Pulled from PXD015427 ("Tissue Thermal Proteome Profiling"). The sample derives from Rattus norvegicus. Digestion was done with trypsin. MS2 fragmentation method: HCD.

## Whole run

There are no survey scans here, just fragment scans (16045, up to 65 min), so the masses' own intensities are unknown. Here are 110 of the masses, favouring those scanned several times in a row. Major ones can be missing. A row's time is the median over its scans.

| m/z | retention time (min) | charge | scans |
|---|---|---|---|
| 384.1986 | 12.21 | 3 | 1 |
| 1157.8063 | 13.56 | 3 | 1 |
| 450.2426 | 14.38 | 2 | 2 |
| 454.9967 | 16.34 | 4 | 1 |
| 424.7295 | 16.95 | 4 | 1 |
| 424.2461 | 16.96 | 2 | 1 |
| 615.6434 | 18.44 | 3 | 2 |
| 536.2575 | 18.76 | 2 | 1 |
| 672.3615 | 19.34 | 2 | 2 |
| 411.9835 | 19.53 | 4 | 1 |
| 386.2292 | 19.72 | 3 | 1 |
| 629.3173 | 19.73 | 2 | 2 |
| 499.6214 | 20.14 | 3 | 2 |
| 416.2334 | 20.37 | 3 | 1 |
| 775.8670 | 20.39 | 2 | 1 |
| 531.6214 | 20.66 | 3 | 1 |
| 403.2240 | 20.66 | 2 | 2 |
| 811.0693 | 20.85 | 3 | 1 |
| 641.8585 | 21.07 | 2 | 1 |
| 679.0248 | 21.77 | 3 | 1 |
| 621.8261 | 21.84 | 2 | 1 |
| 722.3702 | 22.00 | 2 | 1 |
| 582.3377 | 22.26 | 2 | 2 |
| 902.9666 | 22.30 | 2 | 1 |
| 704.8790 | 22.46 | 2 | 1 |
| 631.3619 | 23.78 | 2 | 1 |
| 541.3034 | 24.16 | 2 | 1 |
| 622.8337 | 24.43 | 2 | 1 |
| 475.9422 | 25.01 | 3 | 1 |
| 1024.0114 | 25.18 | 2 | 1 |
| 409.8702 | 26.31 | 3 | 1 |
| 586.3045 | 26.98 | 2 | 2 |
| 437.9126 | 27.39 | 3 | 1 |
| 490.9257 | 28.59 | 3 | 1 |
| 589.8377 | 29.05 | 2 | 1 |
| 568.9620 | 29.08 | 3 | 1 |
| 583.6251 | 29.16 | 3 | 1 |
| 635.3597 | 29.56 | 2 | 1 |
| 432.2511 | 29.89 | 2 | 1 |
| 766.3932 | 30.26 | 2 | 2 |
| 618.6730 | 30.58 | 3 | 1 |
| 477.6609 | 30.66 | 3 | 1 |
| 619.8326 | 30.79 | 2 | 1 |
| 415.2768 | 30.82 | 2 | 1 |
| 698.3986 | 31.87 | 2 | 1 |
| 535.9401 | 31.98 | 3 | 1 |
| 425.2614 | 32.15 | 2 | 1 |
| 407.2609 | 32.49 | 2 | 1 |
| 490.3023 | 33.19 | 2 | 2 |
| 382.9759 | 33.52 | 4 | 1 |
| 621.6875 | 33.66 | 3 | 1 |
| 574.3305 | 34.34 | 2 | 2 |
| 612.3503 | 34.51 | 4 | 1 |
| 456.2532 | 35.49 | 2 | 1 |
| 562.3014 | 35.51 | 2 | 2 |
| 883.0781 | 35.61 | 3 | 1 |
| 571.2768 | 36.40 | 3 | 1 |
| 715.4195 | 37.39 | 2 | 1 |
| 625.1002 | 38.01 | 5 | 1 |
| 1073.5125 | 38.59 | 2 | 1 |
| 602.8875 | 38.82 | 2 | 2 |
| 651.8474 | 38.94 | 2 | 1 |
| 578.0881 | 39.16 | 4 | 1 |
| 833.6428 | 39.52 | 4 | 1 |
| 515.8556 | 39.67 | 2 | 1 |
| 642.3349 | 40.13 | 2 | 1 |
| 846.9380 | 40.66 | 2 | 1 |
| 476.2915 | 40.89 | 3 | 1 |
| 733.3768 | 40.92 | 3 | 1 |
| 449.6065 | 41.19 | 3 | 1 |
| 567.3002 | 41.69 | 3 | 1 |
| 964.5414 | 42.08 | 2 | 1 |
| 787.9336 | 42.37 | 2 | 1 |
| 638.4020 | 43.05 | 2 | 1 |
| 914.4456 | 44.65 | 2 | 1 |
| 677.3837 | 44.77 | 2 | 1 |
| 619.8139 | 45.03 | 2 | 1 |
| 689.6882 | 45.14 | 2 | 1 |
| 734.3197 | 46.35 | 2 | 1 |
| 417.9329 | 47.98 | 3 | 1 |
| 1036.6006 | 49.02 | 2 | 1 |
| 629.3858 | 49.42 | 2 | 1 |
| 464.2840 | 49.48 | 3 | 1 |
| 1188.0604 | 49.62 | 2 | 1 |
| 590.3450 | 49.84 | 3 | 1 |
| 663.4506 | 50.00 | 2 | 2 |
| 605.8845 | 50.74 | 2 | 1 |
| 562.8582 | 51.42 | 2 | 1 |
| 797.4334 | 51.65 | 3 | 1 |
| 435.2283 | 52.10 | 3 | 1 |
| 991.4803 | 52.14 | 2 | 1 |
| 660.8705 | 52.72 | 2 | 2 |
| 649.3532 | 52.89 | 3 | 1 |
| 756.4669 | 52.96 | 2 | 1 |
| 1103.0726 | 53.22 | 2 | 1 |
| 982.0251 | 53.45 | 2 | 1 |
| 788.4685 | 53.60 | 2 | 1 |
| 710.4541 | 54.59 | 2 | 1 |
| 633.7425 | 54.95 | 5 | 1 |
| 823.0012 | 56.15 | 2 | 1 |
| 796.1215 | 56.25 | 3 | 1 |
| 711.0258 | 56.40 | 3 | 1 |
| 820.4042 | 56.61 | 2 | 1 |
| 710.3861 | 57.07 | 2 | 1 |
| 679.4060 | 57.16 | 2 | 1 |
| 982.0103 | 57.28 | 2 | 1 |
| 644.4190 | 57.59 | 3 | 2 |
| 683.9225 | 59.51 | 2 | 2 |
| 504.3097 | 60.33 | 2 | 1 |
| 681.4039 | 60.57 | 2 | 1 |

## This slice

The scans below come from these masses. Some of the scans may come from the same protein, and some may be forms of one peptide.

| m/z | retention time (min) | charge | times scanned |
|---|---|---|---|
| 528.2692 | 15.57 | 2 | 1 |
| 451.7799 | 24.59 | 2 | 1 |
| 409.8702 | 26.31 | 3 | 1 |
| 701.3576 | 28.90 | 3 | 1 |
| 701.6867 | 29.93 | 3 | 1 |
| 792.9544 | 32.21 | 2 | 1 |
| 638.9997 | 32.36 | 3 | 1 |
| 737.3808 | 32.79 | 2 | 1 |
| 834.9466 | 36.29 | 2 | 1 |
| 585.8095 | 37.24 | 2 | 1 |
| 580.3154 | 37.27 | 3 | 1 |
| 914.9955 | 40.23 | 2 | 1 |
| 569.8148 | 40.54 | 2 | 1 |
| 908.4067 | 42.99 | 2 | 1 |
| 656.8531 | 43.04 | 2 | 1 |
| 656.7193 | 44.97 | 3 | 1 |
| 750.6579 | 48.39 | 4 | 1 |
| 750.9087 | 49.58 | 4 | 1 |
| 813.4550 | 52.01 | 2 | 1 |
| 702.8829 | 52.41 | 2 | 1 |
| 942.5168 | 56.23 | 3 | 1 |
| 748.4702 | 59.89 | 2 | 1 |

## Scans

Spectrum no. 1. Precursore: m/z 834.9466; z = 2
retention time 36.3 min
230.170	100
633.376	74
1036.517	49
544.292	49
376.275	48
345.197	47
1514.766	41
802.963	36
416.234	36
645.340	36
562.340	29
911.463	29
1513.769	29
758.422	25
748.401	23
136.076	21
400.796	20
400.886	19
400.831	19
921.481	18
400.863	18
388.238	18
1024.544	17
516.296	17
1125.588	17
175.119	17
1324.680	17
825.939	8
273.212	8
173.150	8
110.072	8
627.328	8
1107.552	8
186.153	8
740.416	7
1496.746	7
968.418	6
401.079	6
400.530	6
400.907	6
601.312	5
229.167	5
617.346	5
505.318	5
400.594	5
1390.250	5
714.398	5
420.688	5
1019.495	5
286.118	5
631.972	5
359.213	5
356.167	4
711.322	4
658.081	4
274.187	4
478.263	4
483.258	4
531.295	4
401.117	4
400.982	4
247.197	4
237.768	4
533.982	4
Potential peptides:
1. [+229.1629]-DAQTLYDAGEK[+229.1629] (confidence 99%)
Source protein: Annexin A3 (Anxa3, P14669)
Matched peaks: intact tag = 230.170, y4 = 633.376, b7 = 1036.517, b3 = 544.292, y1 = 376.275, b1 = 345.197, b2 = 416.234, b4 = 645.340, y3 = 562.340, y6 = 911.463, b5 = 758.422, y5 = 748.401, Imm-Y = 136.076, b6 = 921.481, a2 = 388.238, y7 = 1024.544, a3 = 516.296, y8 = 1125.588, y10 = 1324.680, parent-H2O^2 = 825.939, y9^2 = 627.328, b8 = 1107.552, b5-H2O = 740.416, a4 = 617.346, y2 = 505.318, b7-NH3 = 1019.495

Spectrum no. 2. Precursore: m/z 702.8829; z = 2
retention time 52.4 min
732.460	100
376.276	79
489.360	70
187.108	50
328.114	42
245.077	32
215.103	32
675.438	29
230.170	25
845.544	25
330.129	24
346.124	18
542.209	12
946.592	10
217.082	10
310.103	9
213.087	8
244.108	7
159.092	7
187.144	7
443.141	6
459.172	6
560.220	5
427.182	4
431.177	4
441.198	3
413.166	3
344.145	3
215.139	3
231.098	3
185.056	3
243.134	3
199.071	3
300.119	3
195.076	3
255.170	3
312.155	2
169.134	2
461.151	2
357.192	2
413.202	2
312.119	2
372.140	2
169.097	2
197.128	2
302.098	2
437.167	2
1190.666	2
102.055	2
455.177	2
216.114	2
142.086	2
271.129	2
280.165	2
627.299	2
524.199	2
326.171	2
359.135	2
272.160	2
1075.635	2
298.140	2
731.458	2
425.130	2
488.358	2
Potential peptides:
1. DVDETIGWIK[+229.1629] (confidence 99%)
Source protein: Spectrin alpha chain, non-erythrocytic 1 (Sptan1, P16086)
Matched peaks: y4 = 732.460, y1 = 376.276, y2 = 489.360, a2 = 187.108, int(DET-H2O) = 328.114, int(DE) = 245.077, b2 = 215.103, y3 = 675.438, intact tag = 230.170, y5 = 845.544, b3 = 330.129, int(DET) = 346.124, b5-H2O = 542.209, y6 = 946.592, int(DE-CO) = 217.082, int(ET-H2O) = 213.087, int(GW) = 244.108, Imm-W = 159.092, int(TI-CO) = 187.144, b4 = 459.172, b5 = 560.220, a4 = 431.177, int(VDE) = 344.145, int(TI) = 215.139, int(ET) = 231.098, int(IGW) = 357.192, b3-H2O = 312.119, int(TI-H2O) = 197.128, y8 = 1190.666, Imm-E = 102.055, int(GW-CO) = 216.114, int(TIG) = 272.160, y7 = 1075.635

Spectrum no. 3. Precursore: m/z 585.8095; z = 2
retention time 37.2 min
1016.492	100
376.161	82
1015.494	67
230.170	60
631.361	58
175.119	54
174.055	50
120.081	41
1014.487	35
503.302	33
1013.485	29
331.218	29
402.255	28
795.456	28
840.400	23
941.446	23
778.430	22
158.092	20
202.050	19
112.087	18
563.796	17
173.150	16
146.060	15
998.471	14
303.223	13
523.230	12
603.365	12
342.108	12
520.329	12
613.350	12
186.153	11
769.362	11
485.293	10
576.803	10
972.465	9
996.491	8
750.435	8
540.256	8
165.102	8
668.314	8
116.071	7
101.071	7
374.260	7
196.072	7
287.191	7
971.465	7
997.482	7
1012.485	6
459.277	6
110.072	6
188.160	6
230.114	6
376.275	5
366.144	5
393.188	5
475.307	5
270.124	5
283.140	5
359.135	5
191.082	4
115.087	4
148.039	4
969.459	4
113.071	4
Potential peptides:
1. [+229.1629]-TATQFW[+31.9898]R (confidence 90%)
Source protein: Protein disulfide-isomerase A4 (Pdia4, P38659)
Matched peaks: y2-NH3 = 376.161, intact tag = 230.170, b4 = 631.361, y1 = 175.119, Imm-F = 120.081, b3 = 503.302, b1 = 331.218, b2 = 402.255, y6 = 840.400, b5 = 778.430, y1-NH3 = 158.092, Imm-R-NH3 = 112.087, a1 = 303.223, y3-NH3 = 523.230, a4 = 603.365, b4-H2O = 613.350, y5 = 769.362, b3-H2O = 485.293, parent-H2O^2 = 576.803, b6 = 996.491, a5 = 750.435, y3 = 540.256, y4 = 668.314, Imm-Q = 101.071, a2 = 374.260, int(TQ) = 230.114, int(FW[+31.9898]) = 366.144, y2 = 393.188, a3 = 475.307

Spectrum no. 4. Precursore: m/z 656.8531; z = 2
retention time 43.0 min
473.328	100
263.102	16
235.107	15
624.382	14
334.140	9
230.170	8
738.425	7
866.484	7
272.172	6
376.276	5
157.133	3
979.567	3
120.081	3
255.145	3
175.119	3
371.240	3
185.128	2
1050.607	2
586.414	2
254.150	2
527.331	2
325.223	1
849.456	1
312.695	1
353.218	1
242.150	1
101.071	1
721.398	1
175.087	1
Potential peptides:
1. DFALQNPGVVPR (confidence 99%)
Source protein: Insulin-like growth factor-binding protein complex acid labile subunit (Igfals, P35859)
Matched peaks: b2 = 263.102, a2 = 235.107, y6 = 624.382, b3 = 334.140, y7 = 738.425, y8 = 866.484, y2 = 272.172, int(AL-CO) = 157.133, y9 = 979.567, Imm-F = 120.081, y2-NH3 = 255.145, y1 = 175.119, y3 = 371.240, int(AL) = 185.128, y10 = 1050.607, int(PGV) = 254.150, y5 = 527.331, y8-NH3 = 849.456, y6^2 = 312.695, int(PGVV) = 353.218, int(LQ) = 242.150, Imm-Q = 101.071, y7-NH3 = 721.398

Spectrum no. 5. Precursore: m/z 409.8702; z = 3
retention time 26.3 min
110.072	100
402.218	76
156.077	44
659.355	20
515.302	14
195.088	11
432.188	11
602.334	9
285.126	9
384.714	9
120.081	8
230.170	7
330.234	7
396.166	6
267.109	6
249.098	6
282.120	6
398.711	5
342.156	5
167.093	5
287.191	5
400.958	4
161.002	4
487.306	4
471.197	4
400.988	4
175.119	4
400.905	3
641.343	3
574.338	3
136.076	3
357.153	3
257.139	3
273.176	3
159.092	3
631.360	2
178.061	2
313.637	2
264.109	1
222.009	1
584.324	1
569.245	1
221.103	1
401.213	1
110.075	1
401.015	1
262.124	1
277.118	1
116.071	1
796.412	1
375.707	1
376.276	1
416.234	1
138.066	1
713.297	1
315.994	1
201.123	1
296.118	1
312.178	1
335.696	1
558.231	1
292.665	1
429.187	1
Potential peptides:
1. [+229.1629]-GDLSGHFEH (confidence 99%)
Source protein: Annexin A3 (Anxa3, P14669)
Matched peaks: Imm-H = 110.072, b2 = 402.218, y1 = 156.077, b5 = 659.355, b3 = 515.302, int(GH) = 195.088, y3 = 432.188, b4 = 602.334, y4^2 = 285.126, Imm-F = 120.081, intact tag = 230.170, y2-H2O = 267.109, int(SGH) = 282.120, b6^2 = 398.711, int(GHF) = 342.156, int(GH-CO) = 167.093, b1 = 287.191, a3 = 487.306, int(GHFE) = 471.197, b5-H2O = 641.343, a4 = 574.338, y6^2 = 357.153, a5 = 631.360, y5^2 = 313.637, int(SGH-H2O) = 264.109, b4-H2O = 584.324, y4 = 569.245, int(FE) = 277.118, b6 = 796.412, y1-H2O = 138.066, y6 = 713.297, int(LS) = 201.123, int(SGHF) = 429.187

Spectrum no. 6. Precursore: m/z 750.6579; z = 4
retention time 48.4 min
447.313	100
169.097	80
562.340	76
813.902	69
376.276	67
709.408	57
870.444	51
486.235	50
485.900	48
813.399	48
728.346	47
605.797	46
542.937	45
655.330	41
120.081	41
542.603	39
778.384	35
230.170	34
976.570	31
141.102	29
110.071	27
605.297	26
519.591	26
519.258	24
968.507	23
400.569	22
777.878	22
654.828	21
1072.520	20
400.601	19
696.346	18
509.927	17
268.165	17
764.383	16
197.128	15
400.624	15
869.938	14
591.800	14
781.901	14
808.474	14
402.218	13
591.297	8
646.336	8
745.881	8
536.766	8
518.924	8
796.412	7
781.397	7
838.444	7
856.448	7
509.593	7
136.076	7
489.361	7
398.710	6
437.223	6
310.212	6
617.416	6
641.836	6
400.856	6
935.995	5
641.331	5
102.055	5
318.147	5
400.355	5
Relative to scan 5, this peptide measures about 1772.01 Da heavier. Recurring here: that scan's b2, b6 and b6^2.
Potential peptides:
1. [+229.1629]-GDLSGHFEHVM[+15.9949]VALITAPAVFDAK[+229.1629] (confidence 99%)
Source protein: Annexin A3 (Anxa3, P14669)
Matched peaks: y2 = 447.313, int(AP) = 169.097, y3 = 562.340, b13^2 iso1 = 813.902, y1 = 376.276, y4 = 709.408, b11^3 iso1 = 486.235, b11^3 = 485.900, b13^2 = 813.399, b11^2 = 728.346, b13^3 iso1 = 542.937, Imm-F = 120.081, b13^3 = 542.603, b12^2 iso1 = 778.384, intact tag = 230.170, y7 = 976.570, int(AP-CO) = 141.102, Imm-H = 110.071, b9^2 = 605.297, b12^2 = 777.878, b10^2 = 654.828, b8 = 1072.520, int(PAV) = 268.165, b14^2 = 869.938, y5 = 808.474, b2 = 402.218, b8^2 = 536.766, b12^3 = 518.924, b6 = 796.412, b6^2 = 398.710, Imm-E = 102.055, int(M[+15.9949]VA) = 318.147

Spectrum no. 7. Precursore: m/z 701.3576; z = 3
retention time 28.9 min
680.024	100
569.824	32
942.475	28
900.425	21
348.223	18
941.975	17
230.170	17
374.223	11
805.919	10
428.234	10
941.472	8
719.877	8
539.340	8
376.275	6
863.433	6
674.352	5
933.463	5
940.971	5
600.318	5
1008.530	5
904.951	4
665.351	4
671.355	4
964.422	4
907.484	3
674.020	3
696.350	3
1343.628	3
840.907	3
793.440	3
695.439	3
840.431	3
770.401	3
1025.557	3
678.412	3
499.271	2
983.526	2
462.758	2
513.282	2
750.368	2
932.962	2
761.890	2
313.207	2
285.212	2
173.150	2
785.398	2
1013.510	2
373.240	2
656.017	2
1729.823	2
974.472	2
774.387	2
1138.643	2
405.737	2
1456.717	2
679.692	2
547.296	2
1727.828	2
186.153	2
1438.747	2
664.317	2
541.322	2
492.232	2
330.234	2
Potential peptides:
1. [+229.1629]-M[+15.9949]DATANDITNDRYK[+229.1629] (confidence 99%)
Source protein: Protein disulfide-isomerase A4 (Pdia4, P38659)
Matched peaks: parent-CH4SO^3 = 680.024, y7^2 = 569.824, b7-CH4SO = 900.425, y3^2 = 348.223, intact tag = 230.170, y12^2 = 805.919, b2-CH4SO = 428.234, y10^2 = 719.877, y2 = 539.340, y1 = 376.275, y13^2 = 863.433, b4-CH4SO = 600.318, y6-NH3 = 1008.530, b5-CH4SO = 671.355, b7 = 964.422, y5-NH3 = 907.484, b11-CH4SO = 1343.628, y4-NH3 = 793.440, y3 = 695.439, y11^2 = 770.401, y6 = 1025.557, y3-NH3 = 678.412, b3-CH4SO = 499.271, y5^2 = 462.758, y6^2 = 513.282, y11-NH3^2 = 761.890, b6-CH4SO = 785.398, b8-CH4SO = 1013.510, y7 = 1138.643, y4^2 = 405.737, y10 = 1438.747, b4 = 664.317, b2 = 492.232

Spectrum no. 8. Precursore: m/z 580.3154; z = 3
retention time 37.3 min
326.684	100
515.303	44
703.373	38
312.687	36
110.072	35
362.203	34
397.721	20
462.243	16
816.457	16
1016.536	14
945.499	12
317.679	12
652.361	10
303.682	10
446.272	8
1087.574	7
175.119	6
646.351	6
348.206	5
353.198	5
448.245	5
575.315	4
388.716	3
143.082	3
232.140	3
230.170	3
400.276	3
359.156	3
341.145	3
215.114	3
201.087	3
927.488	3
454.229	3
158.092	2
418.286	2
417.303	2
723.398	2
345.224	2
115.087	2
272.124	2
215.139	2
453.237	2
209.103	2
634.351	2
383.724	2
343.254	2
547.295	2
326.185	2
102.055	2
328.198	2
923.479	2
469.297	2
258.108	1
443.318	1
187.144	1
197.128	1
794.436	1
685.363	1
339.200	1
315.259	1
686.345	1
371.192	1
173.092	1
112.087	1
Potential peptides:
1. [+229.1629]-IGN[+0.9840]HAAEIGAETIGR (confidence 99%)
Source protein: Alpha globin (Hba-a3, A0A9K3Y8D0)
Matched peaks: b4^2 = 326.684, b3 = 515.303, y7 = 703.373, Imm-H = 110.072, b5^2 = 362.203, b6^2 = 397.721, b7^2 = 462.243, y8 = 816.457, y10 = 1016.536, y9 = 945.499, b4-H2O^2 = 317.679, b4 = 652.361, y4 = 446.272, y11 = 1087.574, y1 = 175.119, y6 = 646.351, b5-H2O^2 = 353.198, y5 = 575.315, b6-H2O^2 = 388.716, int(AA) = 143.082, y2 = 232.140, intact tag = 230.170, b2 = 400.276, int(GAET) = 359.156, y2-NH3 = 215.114, int(AE) = 201.087, y9-H2O = 927.488, y1-NH3 = 158.092, b5 = 723.398, y3 = 345.224, int(AA-CO) = 115.087, int(AAE) = 272.124, int(TI) = 215.139, b7-H2O^2 = 453.237, int(HA) = 209.103, b4-H2O = 634.351, b1 = 343.254, b9^2 = 547.295, Imm-E = 102.055, y3-NH3 = 328.198, b7 = 923.479, int(GAE) = 258.108, int(TI-CO) = 187.144, int(TI-H2O) = 197.128, b6 = 794.436, y7-H2O = 685.363, a1 = 315.259, y7-NH3 = 686.345, int(AEIG) = 371.192, int(AE-CO) = 173.092, Imm-R-NH3 = 112.087

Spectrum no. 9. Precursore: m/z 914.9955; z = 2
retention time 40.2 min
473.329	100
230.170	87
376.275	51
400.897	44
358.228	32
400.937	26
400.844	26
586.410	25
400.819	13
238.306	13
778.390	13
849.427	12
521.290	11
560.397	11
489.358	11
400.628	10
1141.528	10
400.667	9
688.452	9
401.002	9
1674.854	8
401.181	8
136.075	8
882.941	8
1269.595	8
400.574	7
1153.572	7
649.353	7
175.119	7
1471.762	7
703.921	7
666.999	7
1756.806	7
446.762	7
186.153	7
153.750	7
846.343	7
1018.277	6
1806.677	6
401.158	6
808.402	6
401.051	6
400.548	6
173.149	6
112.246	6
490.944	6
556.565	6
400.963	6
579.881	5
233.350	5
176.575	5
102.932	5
Potential peptides:
1. [+229.1629]-QYQEAYEQALK[+229.1629] (confidence 99%)
Source protein: Annexin A3 (Anxa3, P14669)
Matched peaks: intact tag = 230.170, y1 = 376.275, b1 = 358.228, b4 = 778.390, b5 = 849.427, b2 = 521.290, y3 = 560.397, y2 = 489.358, b7 = 1141.528, y4 = 688.452, Imm-Y = 136.075, b8 = 1269.595, b3 = 649.353, y10 = 1471.762

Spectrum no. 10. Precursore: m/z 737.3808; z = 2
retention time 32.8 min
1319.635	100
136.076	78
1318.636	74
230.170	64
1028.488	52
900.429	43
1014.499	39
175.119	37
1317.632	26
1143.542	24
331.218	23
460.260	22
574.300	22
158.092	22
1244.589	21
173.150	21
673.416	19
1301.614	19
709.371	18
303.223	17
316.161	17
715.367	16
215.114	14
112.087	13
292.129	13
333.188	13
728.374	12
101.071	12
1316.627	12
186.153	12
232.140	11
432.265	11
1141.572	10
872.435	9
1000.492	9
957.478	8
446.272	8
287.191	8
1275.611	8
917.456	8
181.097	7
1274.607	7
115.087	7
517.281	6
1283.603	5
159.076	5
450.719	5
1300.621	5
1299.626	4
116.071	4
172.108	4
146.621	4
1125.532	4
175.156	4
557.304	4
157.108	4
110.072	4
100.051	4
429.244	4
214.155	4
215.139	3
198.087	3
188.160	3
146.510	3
Potential peptides:
1. [+229.1629]-TEGGYYQITGR (confidence 99%)
Source protein: Acetyl-coenzyme A synthetase (Acss1, D3ZZN3)
Matched peaks: Imm-Y = 136.076, intact tag = 230.170, b7 = 1028.488, b6 = 900.429, y9 = 1014.499, y1 = 175.119, y10 = 1143.542, b1 = 331.218, b2 = 460.260, b4 = 574.300, y1-NH3 = 158.092, a1 = 303.223, y3-NH3 = 316.161, y2-NH3 = 215.114, Imm-R-NH3 = 112.087, int(YQ) = 292.129, y3 = 333.188, parent-H2O^2 = 728.374, Imm-Q = 101.071, y2 = 232.140, a2 = 432.265, b8 = 1141.572, a6 = 872.435, a7 = 1000.492, y8 = 957.478, y4 = 446.272, b3 = 517.281, int(TG) = 159.076, y10-H2O = 1125.532, y5-NH3 = 557.304, y1-H2O = 157.108, y4-NH3 = 429.244, int(IT) = 215.139

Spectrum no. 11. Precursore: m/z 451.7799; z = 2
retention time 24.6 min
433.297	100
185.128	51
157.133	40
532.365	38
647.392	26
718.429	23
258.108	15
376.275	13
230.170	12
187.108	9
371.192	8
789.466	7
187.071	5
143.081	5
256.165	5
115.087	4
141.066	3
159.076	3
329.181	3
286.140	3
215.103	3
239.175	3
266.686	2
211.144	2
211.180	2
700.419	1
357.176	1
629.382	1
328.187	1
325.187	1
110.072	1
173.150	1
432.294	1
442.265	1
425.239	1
Potential peptides:
1. LAADVGK[+229.1629] (confidence 99%)
Source protein: ADP/ATP translocase 1 (Slc25a4, Q05962) (or a close relative)
Matched peaks: y2 = 433.297, b2 = 185.128, a2 = 157.133, y3 = 532.365, y4 = 647.392, y5 = 718.429, int(AAD) = 258.108, y1 = 376.275, intact tag = 230.170, int(DV-CO) = 187.108, b4 = 371.192, y6 = 789.466, int(AD) = 187.071, int(AA) = 143.081, b3 = 256.165, int(AA-CO) = 115.087, int(AD-CO) = 159.076, int(ADV) = 286.140, int(DV) = 215.103, y5-H2O = 700.419, int(AADV) = 357.176, y4-H2O = 629.382

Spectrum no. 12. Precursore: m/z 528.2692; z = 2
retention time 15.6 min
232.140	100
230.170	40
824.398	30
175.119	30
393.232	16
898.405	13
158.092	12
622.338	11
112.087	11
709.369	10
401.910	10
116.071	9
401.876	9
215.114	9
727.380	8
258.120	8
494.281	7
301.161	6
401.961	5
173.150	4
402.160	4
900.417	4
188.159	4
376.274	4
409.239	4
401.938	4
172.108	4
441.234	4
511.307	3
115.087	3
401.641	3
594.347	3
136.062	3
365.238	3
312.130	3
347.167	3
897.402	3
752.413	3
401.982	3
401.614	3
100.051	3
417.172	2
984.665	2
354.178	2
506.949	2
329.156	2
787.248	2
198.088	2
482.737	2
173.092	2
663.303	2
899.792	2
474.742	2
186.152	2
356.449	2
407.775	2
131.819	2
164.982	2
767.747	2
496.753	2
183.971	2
Potential peptides: no reliable match

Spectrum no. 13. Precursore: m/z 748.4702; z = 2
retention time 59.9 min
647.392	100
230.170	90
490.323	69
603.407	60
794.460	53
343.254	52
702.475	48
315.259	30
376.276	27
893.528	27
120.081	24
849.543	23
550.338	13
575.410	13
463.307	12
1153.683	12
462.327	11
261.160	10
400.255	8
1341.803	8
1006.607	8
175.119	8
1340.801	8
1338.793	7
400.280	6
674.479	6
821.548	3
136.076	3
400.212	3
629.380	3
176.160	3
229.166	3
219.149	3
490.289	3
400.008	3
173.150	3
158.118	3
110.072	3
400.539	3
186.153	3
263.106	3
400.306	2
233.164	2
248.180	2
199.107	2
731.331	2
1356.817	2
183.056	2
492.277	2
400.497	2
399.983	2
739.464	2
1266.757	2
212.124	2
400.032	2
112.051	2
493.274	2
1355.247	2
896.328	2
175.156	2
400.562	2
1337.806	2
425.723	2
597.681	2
Potential peptides:
1. [+229.1629]-LFIVFPSSK[+229.1629] (confidence 99%)
Source protein: Alpha globin (Hba-a3, A0A9K3Y8D0)
Matched peaks: y4 = 647.392, intact tag = 230.170, b2 = 490.323, b3 = 603.407, y5 = 794.460, b1 = 343.254, b4 = 702.475, a1 = 315.259, y1 = 376.276, y6 = 893.528, Imm-F = 120.081, b5 = 849.543, y3 = 550.338, a3 = 575.410, y2 = 463.307, y8 = 1153.683, a2 = 462.327, int(FI) = 261.160, y7 = 1006.607, a4 = 674.479, a5 = 821.548, y4-H2O = 629.380, int(FI-CO) = 233.164, parent-H2O^2 = 739.464

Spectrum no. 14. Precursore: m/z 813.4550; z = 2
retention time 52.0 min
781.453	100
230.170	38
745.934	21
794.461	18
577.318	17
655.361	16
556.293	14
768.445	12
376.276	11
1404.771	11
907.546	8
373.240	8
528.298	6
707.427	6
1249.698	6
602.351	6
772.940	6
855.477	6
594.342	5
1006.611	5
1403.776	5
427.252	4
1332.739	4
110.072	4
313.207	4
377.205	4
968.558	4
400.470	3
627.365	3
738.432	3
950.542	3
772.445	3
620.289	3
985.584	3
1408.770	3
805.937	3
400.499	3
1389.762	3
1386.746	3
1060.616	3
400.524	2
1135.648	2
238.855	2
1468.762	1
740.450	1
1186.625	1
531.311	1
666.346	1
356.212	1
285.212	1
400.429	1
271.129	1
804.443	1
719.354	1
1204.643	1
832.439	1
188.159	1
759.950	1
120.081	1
Potential peptides:
1. [+229.1629]-M[+15.9949]NEVISLW[+31.9898]K[+229.1629] (confidence 90%)
Source protein: Spectrin alpha chain, non-erythrocytic 1 (Sptan1, P16086)
Matched peaks: parent-CH4SO^2 = 781.453, intact tag = 230.170, y4 = 794.461, y2-NH3 = 577.318, b4-CH4SO = 655.361, b3-CH4SO = 556.293, b5-CH4SO = 768.445, y1 = 376.276, y5 = 907.546, y3 = 707.427, y8 = 1249.698, b6-CH4SO = 855.477, y2 = 594.342, y6 = 1006.611, b2-CH4SO = 427.252, b1 = 377.205, b7-CH4SO = 968.558, b3 = 620.289, y7 = 1135.648, b8-CH4SO = 1186.625, parent-H2O^2 = 804.443, b4 = 719.354, b5 = 832.439

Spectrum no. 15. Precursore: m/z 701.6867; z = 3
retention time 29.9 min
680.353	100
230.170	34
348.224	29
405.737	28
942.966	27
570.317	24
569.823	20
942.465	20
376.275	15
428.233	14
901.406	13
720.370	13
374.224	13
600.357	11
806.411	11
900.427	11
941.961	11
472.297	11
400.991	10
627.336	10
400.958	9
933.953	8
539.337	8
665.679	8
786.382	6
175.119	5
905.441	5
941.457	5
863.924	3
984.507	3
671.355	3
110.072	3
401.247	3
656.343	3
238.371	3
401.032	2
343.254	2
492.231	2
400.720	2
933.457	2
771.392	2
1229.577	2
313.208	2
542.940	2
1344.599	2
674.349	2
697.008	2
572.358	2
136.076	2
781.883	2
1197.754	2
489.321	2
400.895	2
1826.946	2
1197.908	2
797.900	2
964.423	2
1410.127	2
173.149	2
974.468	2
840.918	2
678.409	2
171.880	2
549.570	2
Compared with scan 7, the neutral mass is about 0.99 Da heavier. The peaks in common include scan 7's b2, b7, y1, y2, y3^2 and y4^2. Moved by the same mass, divided by the ion's charge: that scan's y7^2 to 570.317, y10^2 to 720.370, y12^2 to 806.411, y13^2 to 863.924.
Potential peptides:
1. [+229.1629]-M[+15.9949]DATANDITN[+0.9840]DRYK[+229.1629] (confidence 80%)
2. [+229.1629]-M[+15.9949]DATAN[+0.9840]DITNDRYK[+229.1629] (confidence 15%)
Same sequence; the site is what is uncertain.
Source protein: Protein disulfide-isomerase A4 (Pdia4, P38659)
Matched peaks for the leading candidate: parent-CH4SO^3 = 680.353, intact tag = 230.170, y3^2 = 348.224, y4^2 = 405.737, y7^2 = 570.317, y1 = 376.275, b2-CH4SO = 428.233, y10^2 = 720.370, y12^2 = 806.411, b7-CH4SO = 900.427, y2 = 539.337, y13^2 = 863.924, b5-CH4SO = 671.355, b2 = 492.231, b10-CH4SO = 1229.577, Imm-Y = 136.076, y12-NH3^2 = 797.900, b7 = 964.423, y3-NH3 = 678.409

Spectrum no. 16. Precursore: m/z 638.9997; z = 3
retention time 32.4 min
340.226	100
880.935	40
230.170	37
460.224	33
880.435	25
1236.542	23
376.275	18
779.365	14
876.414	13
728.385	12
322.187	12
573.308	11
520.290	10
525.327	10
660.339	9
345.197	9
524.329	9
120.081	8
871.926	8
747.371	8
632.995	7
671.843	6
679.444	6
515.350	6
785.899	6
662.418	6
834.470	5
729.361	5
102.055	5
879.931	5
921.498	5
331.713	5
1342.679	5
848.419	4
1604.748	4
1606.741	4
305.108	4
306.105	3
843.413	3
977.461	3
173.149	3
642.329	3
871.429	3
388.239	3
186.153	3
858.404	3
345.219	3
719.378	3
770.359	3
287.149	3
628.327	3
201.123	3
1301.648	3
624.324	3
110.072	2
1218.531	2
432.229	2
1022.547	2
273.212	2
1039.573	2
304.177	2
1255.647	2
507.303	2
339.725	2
Potential peptides:
1. [+229.1629]-DDISSETSGDFRK[+229.1629] (confidence 99%)
Source protein: Annexin A3 (Anxa3, P14669)
Matched peaks: y3^2 = 340.226, intact tag = 230.170, b2 = 460.224, b10 = 1236.542, y1 = 376.275, b6 = 876.414, y11^2 = 728.385, b3 = 573.308, y7^2 = 520.290, b4 = 660.339, b1 = 345.197, Imm-F = 120.081, b5 = 747.371, parent-H2O^3 = 632.995, y10^2 = 671.843, y3 = 679.444, y2-NH3 = 515.350, y12^2 = 785.899, y3-NH3 = 662.418, y5-NH3 = 834.470, b5-H2O = 729.361, Imm-E = 102.055, y6-NH3 = 921.498, y3-NH3^2 = 331.713, y10 = 1342.679, a6 = 848.419, b7 = 977.461, b4-H2O = 642.329, b6-H2O = 858.404, y11-H2O^2 = 719.378, b12^2 = 770.359, y9^2 = 628.327, int(IS) = 201.123, b10-H2O = 1218.531, a2 = 432.229, y7-NH3 = 1022.547, y7 = 1039.573, int(FR) = 304.177, y9 = 1255.647

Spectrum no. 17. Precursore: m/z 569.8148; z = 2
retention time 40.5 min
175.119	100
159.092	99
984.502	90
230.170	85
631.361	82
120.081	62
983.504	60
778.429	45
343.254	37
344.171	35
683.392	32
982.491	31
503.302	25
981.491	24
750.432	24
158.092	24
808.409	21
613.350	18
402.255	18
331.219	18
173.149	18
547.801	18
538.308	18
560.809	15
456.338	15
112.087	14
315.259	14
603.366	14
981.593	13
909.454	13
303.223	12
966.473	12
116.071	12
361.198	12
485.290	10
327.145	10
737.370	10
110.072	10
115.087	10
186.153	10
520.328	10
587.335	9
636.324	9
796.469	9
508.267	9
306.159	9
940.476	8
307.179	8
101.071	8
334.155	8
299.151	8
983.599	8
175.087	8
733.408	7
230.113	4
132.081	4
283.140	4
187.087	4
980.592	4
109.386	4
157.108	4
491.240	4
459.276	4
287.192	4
Against scan 3, the neutral mass is about 31.99 Da lighter. The peaks in common include that scan's b1, b2, b3, b4, b5 and y1. Shifted by that mass: scan 3's y2 to 361.198, y3 to 508.267, y4 to 636.324, y5 to 737.370, y6 to 808.409.
Potential peptides:
1. [+229.1629]-TATQFWR (confidence 99%)
Source protein: Protein disulfide-isomerase A4 (Pdia4, P38659)
Matched peaks: y1 = 175.119, Imm-W = 159.092, intact tag = 230.170, b4 = 631.361, Imm-F = 120.081, b5 = 778.429, y2-NH3 = 344.171, b3 = 503.302, a5 = 750.432, y1-NH3 = 158.092, y6 = 808.409, b4-H2O = 613.350, b2 = 402.255, b1 = 331.219, parent-H2O^2 = 560.809, Imm-R-NH3 = 112.087, a4 = 603.366, a1 = 303.223, y2 = 361.198, b3-H2O = 485.290, y5 = 737.370, y4 = 636.324, y3 = 508.267, int(FW-CO) = 306.159, Imm-Q = 101.071, int(FW) = 334.155, int(TQ) = 230.113, y1-H2O = 157.108, y3-NH3 = 491.240

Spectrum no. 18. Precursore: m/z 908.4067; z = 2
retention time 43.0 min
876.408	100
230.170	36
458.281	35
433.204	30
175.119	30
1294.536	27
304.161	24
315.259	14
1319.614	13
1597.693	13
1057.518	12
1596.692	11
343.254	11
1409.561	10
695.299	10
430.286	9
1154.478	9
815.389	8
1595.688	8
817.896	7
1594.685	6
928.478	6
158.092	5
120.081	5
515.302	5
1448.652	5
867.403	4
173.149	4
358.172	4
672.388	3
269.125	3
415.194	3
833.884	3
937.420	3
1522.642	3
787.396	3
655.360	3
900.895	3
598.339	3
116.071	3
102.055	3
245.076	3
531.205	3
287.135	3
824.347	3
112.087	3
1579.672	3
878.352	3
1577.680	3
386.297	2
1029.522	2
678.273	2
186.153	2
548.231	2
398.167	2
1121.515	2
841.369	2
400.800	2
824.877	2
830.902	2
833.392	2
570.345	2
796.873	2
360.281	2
Potential peptides:
1. [+229.1629]-LDGM[+15.9949]GC[+57.0215]LEFDEER (confidence 99%)
Source protein: Core-binding factor subunit beta (Cbfb, Q66HA7)
Matched peaks: parent-CH4SO^2 = 876.408, intact tag = 230.170, b2 = 458.281, y3 = 433.204, y1 = 175.119, y11-CH4SO = 1294.536, y2 = 304.161, a1 = 315.259, b10-CH4SO = 1319.614, b8-CH4SO = 1057.518, b1 = 343.254, y12-CH4SO = 1409.561, y5 = 695.299, a2 = 430.286, y9 = 1154.478, b6-CH4SO = 815.389, b7-CH4SO = 928.478, y1-NH3 = 158.092, Imm-F = 120.081, b3 = 515.302, b11-CH4SO = 1448.652, y3-H2O = 415.194, y7 = 937.420, b5-CH4SO = 655.360, b4-CH4SO = 598.339, Imm-E = 102.055, y4-NH3 = 531.205, y2-NH3 = 287.135, y6 = 824.347, Imm-R-NH3 = 112.087, y5-NH3 = 678.273, y4 = 548.231, b8 = 1121.515

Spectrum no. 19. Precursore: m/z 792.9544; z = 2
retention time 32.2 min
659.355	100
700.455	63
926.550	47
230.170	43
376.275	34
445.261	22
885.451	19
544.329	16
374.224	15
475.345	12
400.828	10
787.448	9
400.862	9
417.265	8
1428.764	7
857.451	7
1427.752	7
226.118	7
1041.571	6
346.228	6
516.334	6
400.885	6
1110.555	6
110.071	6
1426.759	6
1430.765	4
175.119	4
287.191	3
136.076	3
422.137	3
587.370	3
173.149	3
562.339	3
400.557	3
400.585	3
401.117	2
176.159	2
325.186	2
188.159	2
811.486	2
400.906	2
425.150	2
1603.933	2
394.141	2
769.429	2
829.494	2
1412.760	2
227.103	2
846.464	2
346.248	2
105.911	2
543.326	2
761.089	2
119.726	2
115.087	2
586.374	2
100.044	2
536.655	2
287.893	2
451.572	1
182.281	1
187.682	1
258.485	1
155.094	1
Potential peptides:
1. [+229.1629]-GSAVDPEPQVK[+229.1629] (confidence 99%)
Source protein: Heterochromatin protein 1-binding protein 3 (Hp1bp3, Q6P747)
Matched peaks: b5 = 659.355, y4 = 700.455, y6 = 926.550, intact tag = 230.170, y1 = 376.275, b3 = 445.261, b7 = 885.451, b4 = 544.329, b2 = 374.224, y2 = 475.345, a3 = 417.265, a7 = 857.451, int(PQ) = 226.118, y7 = 1041.571, a2 = 346.228, a4 = 516.334, b9 = 1110.555, b1 = 287.191, int(PQV) = 325.186, y5-H2O = 811.486, y5 = 829.494, int(PE) = 227.103, y3-NH3 = 586.374

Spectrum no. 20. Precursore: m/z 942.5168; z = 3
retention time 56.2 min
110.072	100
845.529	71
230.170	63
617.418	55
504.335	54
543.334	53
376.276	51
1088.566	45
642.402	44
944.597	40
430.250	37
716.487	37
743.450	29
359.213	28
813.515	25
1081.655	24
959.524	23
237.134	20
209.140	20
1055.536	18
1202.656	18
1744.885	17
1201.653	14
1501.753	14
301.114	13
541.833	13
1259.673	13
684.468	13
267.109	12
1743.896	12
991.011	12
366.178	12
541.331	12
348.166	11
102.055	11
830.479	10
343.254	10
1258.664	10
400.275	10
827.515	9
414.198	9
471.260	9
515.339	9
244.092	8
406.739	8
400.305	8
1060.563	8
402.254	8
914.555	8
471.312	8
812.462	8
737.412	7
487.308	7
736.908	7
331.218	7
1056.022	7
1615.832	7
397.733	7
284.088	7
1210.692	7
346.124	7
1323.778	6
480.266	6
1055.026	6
Potential peptides:
1. [+229.1629]-EAIVTSEELGQDLEHVEVLQK[+229.1629] via the M+1 peak (confidence 90%)
Source protein: Spectrin alpha chain, non-erythrocytic 1 (Sptan1, P16086)
Matched peaks: Imm-H = 110.072, y5 = 845.529, intact tag = 230.170, y3 = 617.418, y2 = 504.335, b3 = 543.334, y1 = 376.276, b8 = 1088.566, b4 = 642.402, y6 = 944.597, b2 = 430.250, y4 = 716.487, b5 = 743.450, b1 = 359.213, y7 = 1081.655, b7 = 959.524, int(HV) = 237.134, int(HV-CO) = 209.140, b17^2 iso1 = 1055.536, b9 iso1 = 1202.656, b14 iso1 = 1744.885, b9 = 1201.653, b12 = 1501.753, int(GQD) = 301.114, y7^2 iso1 = 541.833, b10 iso1 = 1259.673, int(EH) = 267.109, b14 = 1743.896, int(EHV) = 366.178, y7^2 = 541.331, int(EHV-H2O) = 348.166, Imm-E = 102.055, b6 = 830.479, b10 = 1258.664, y5-H2O = 827.515, int(LGQD) = 414.198, a3 = 515.339, int(QD) = 244.092, a2 = 402.254, y2-NH3 = 487.308, a1 = 331.218, y8 = 1210.692, int(SEE) = 346.124, y9 = 1323.778, b17^2 = 1055.026

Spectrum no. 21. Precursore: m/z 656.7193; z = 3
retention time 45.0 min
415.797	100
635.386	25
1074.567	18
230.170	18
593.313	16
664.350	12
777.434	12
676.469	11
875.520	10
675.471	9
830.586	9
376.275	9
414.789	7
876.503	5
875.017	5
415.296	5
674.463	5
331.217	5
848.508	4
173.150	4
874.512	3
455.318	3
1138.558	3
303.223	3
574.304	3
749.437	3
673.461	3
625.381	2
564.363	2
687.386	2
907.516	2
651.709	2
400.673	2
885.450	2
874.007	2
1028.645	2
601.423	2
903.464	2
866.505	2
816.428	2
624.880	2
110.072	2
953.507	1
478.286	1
Potential peptides:
1. [+229.1629]-TFDAIVM[+15.9949]DPK[+229.1629]K[+229.1629] (confidence 99%)
Source protein: Protein disulfide-isomerase A4 (Pdia4, P38659)
Matched peaks: y3^2 = 415.797, parent-CH4SO^3 = 635.386, b8-CH4SO = 1074.567, intact tag = 230.170, b3 = 593.313, b4 = 664.350, b5 = 777.434, y3 = 830.586, y1 = 376.275, b6 = 876.503, b1 = 331.217, a6 = 848.508, int(PK[+229.1629]) = 455.318, b8 = 1138.558, a1 = 303.223, a5 = 749.437, y5-CH4SO = 1028.645, b2 = 478.286

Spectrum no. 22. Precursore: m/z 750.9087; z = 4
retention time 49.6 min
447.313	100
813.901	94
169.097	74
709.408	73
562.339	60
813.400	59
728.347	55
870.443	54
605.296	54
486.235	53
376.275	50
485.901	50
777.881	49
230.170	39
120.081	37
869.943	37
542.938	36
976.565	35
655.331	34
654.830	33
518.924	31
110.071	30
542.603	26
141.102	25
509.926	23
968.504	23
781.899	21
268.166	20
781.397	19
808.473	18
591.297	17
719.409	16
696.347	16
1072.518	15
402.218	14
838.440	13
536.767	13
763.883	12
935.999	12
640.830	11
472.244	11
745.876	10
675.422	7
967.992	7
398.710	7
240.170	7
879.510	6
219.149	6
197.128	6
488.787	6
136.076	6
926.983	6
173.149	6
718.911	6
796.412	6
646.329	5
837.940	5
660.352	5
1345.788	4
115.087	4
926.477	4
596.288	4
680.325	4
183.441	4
Potential peptides:
1. [+229.1629]-GDLSGHFEHVM[+15.9949]VALITAPAVFDAK[+229.1629] via the M+1 peak (confidence 99%)
Source protein: Annexin A3 (Anxa3, P14669)
Matched peaks: y2 = 447.313, b13^2 iso1 = 813.901, int(AP) = 169.097, y4 = 709.408, y3 = 562.339, b13^2 = 813.400, b11^2 = 728.347, b14^2 iso1 = 870.443, b9^2 = 605.296, b11^3 iso1 = 486.235, y1 = 376.275, b11^3 = 485.901, b12^2 = 777.881, intact tag = 230.170, Imm-F = 120.081, b14^2 = 869.943, b13^3 iso1 = 542.938, y7 = 976.565, b10^2 iso1 = 655.331, b10^2 = 654.830, b12^3 = 518.924, Imm-H = 110.071, b13^3 = 542.603, int(AP-CO) = 141.102, int(PAV) = 268.166, y5 = 808.473, b8 = 1072.518, b2 = 402.218, b8^2 = 536.767, b7^2 = 472.244, b6^2 = 398.710, y6 = 879.510, y7^2 = 488.787, b15^2 iso1 = 926.983, b6 = 796.412, b15^2 = 926.477, b9-H2O^2 = 596.288

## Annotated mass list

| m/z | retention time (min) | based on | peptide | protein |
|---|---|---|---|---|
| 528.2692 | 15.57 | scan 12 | unassigned | - |
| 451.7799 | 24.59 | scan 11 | LAADVGK[+229.1629] | Slc25a4 (or a close relative) |
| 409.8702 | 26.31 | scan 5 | [+229.1629]-GDLSGHFEH | Anxa3 |
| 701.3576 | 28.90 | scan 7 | [+229.1629]-M[+15.9949]DATANDITNDRYK[+229.1629] | Pdia4 |
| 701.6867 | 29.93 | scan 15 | [+229.1629]-M[+15.9949]DATANDITN[+0.9840]DRYK[+229.1629] (site uncertain) | Pdia4 |
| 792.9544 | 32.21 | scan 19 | [+229.1629]-GSAVDPEPQVK[+229.1629] | Hp1bp3 |
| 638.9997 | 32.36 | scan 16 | [+229.1629]-DDISSETSGDFRK[+229.1629] | Anxa3 |
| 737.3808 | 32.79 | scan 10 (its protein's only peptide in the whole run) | [+229.1629]-TEGGYYQITGR | Acss1 (rests on one peptide) |
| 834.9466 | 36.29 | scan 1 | [+229.1629]-DAQTLYDAGEK[+229.1629] | Anxa3 |
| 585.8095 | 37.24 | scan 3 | [+229.1629]-TATQFW[+31.9898]R | Pdia4 |
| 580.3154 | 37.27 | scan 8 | [+229.1629]-IGN[+0.9840]HAAEIGAETIGR | Hba-a3 |
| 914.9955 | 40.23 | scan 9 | [+229.1629]-QYQEAYEQALK[+229.1629] | Anxa3 |
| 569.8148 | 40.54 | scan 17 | [+229.1629]-TATQFWR | Pdia4 |
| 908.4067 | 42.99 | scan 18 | [+229.1629]-LDGM[+15.9949]GC[+57.0215]LEFDEER | Cbfb |
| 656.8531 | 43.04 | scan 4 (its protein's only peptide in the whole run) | DFALQNPGVVPR | Igfals (rests on one peptide) |
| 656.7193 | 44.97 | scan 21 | [+229.1629]-TFDAIVM[+15.9949]DPK[+229.1629]K[+229.1629] | Pdia4 |
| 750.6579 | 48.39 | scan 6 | [+229.1629]-GDLSGHFEHVM[+15.9949]VALITAPAVFDAK[+229.1629] | Anxa3 |
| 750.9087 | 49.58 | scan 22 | [+229.1629]-GDLSGHFEHVM[+15.9949]VALITAPAVFDAK[+229.1629] via the M+1 peak | Anxa3 |
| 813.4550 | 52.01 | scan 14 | [+229.1629]-M[+15.9949]NEVISLW[+31.9898]K[+229.1629] | Sptan1 |
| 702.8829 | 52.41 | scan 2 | DVDETIGWIK[+229.1629] | Sptan1 |
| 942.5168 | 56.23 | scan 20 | [+229.1629]-EAIVTSEELGQDLEHVEVLQK[+229.1629] via the M+1 peak | Sptan1 |
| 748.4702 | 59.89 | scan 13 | [+229.1629]-LFIVFPSSK[+229.1629] | Hba-a3 |

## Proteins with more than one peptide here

- Scans 1, 5, 6, 9, 16 and 22: 5 peptides of Annexin A3 (Anxa3, P14669). These scans cover residues 60-70, 75-98, 143-155 and 179-189 of its 324 residues.
- Scans 2, 14 and 20: 3 peptides of Spectrin alpha chain, non-erythrocytic 1 (Sptan1, P16086). These scans cover residues 169-189, 263-272 and 653-661 of its 2472 residues.
- Scans 3, 7, 15, 17 and 21: 3 peptides of Protein disulfide-isomerase A4 (Pdia4, P38659). These scans cover residues 427-433, 532-542 and 581-594 of its 643 residues.
- Scans 8 and 13: 2 peptides of Alpha globin (Hba-a3, A0A9K3Y8D0). These scans cover residues 18-41 of its 142 residues.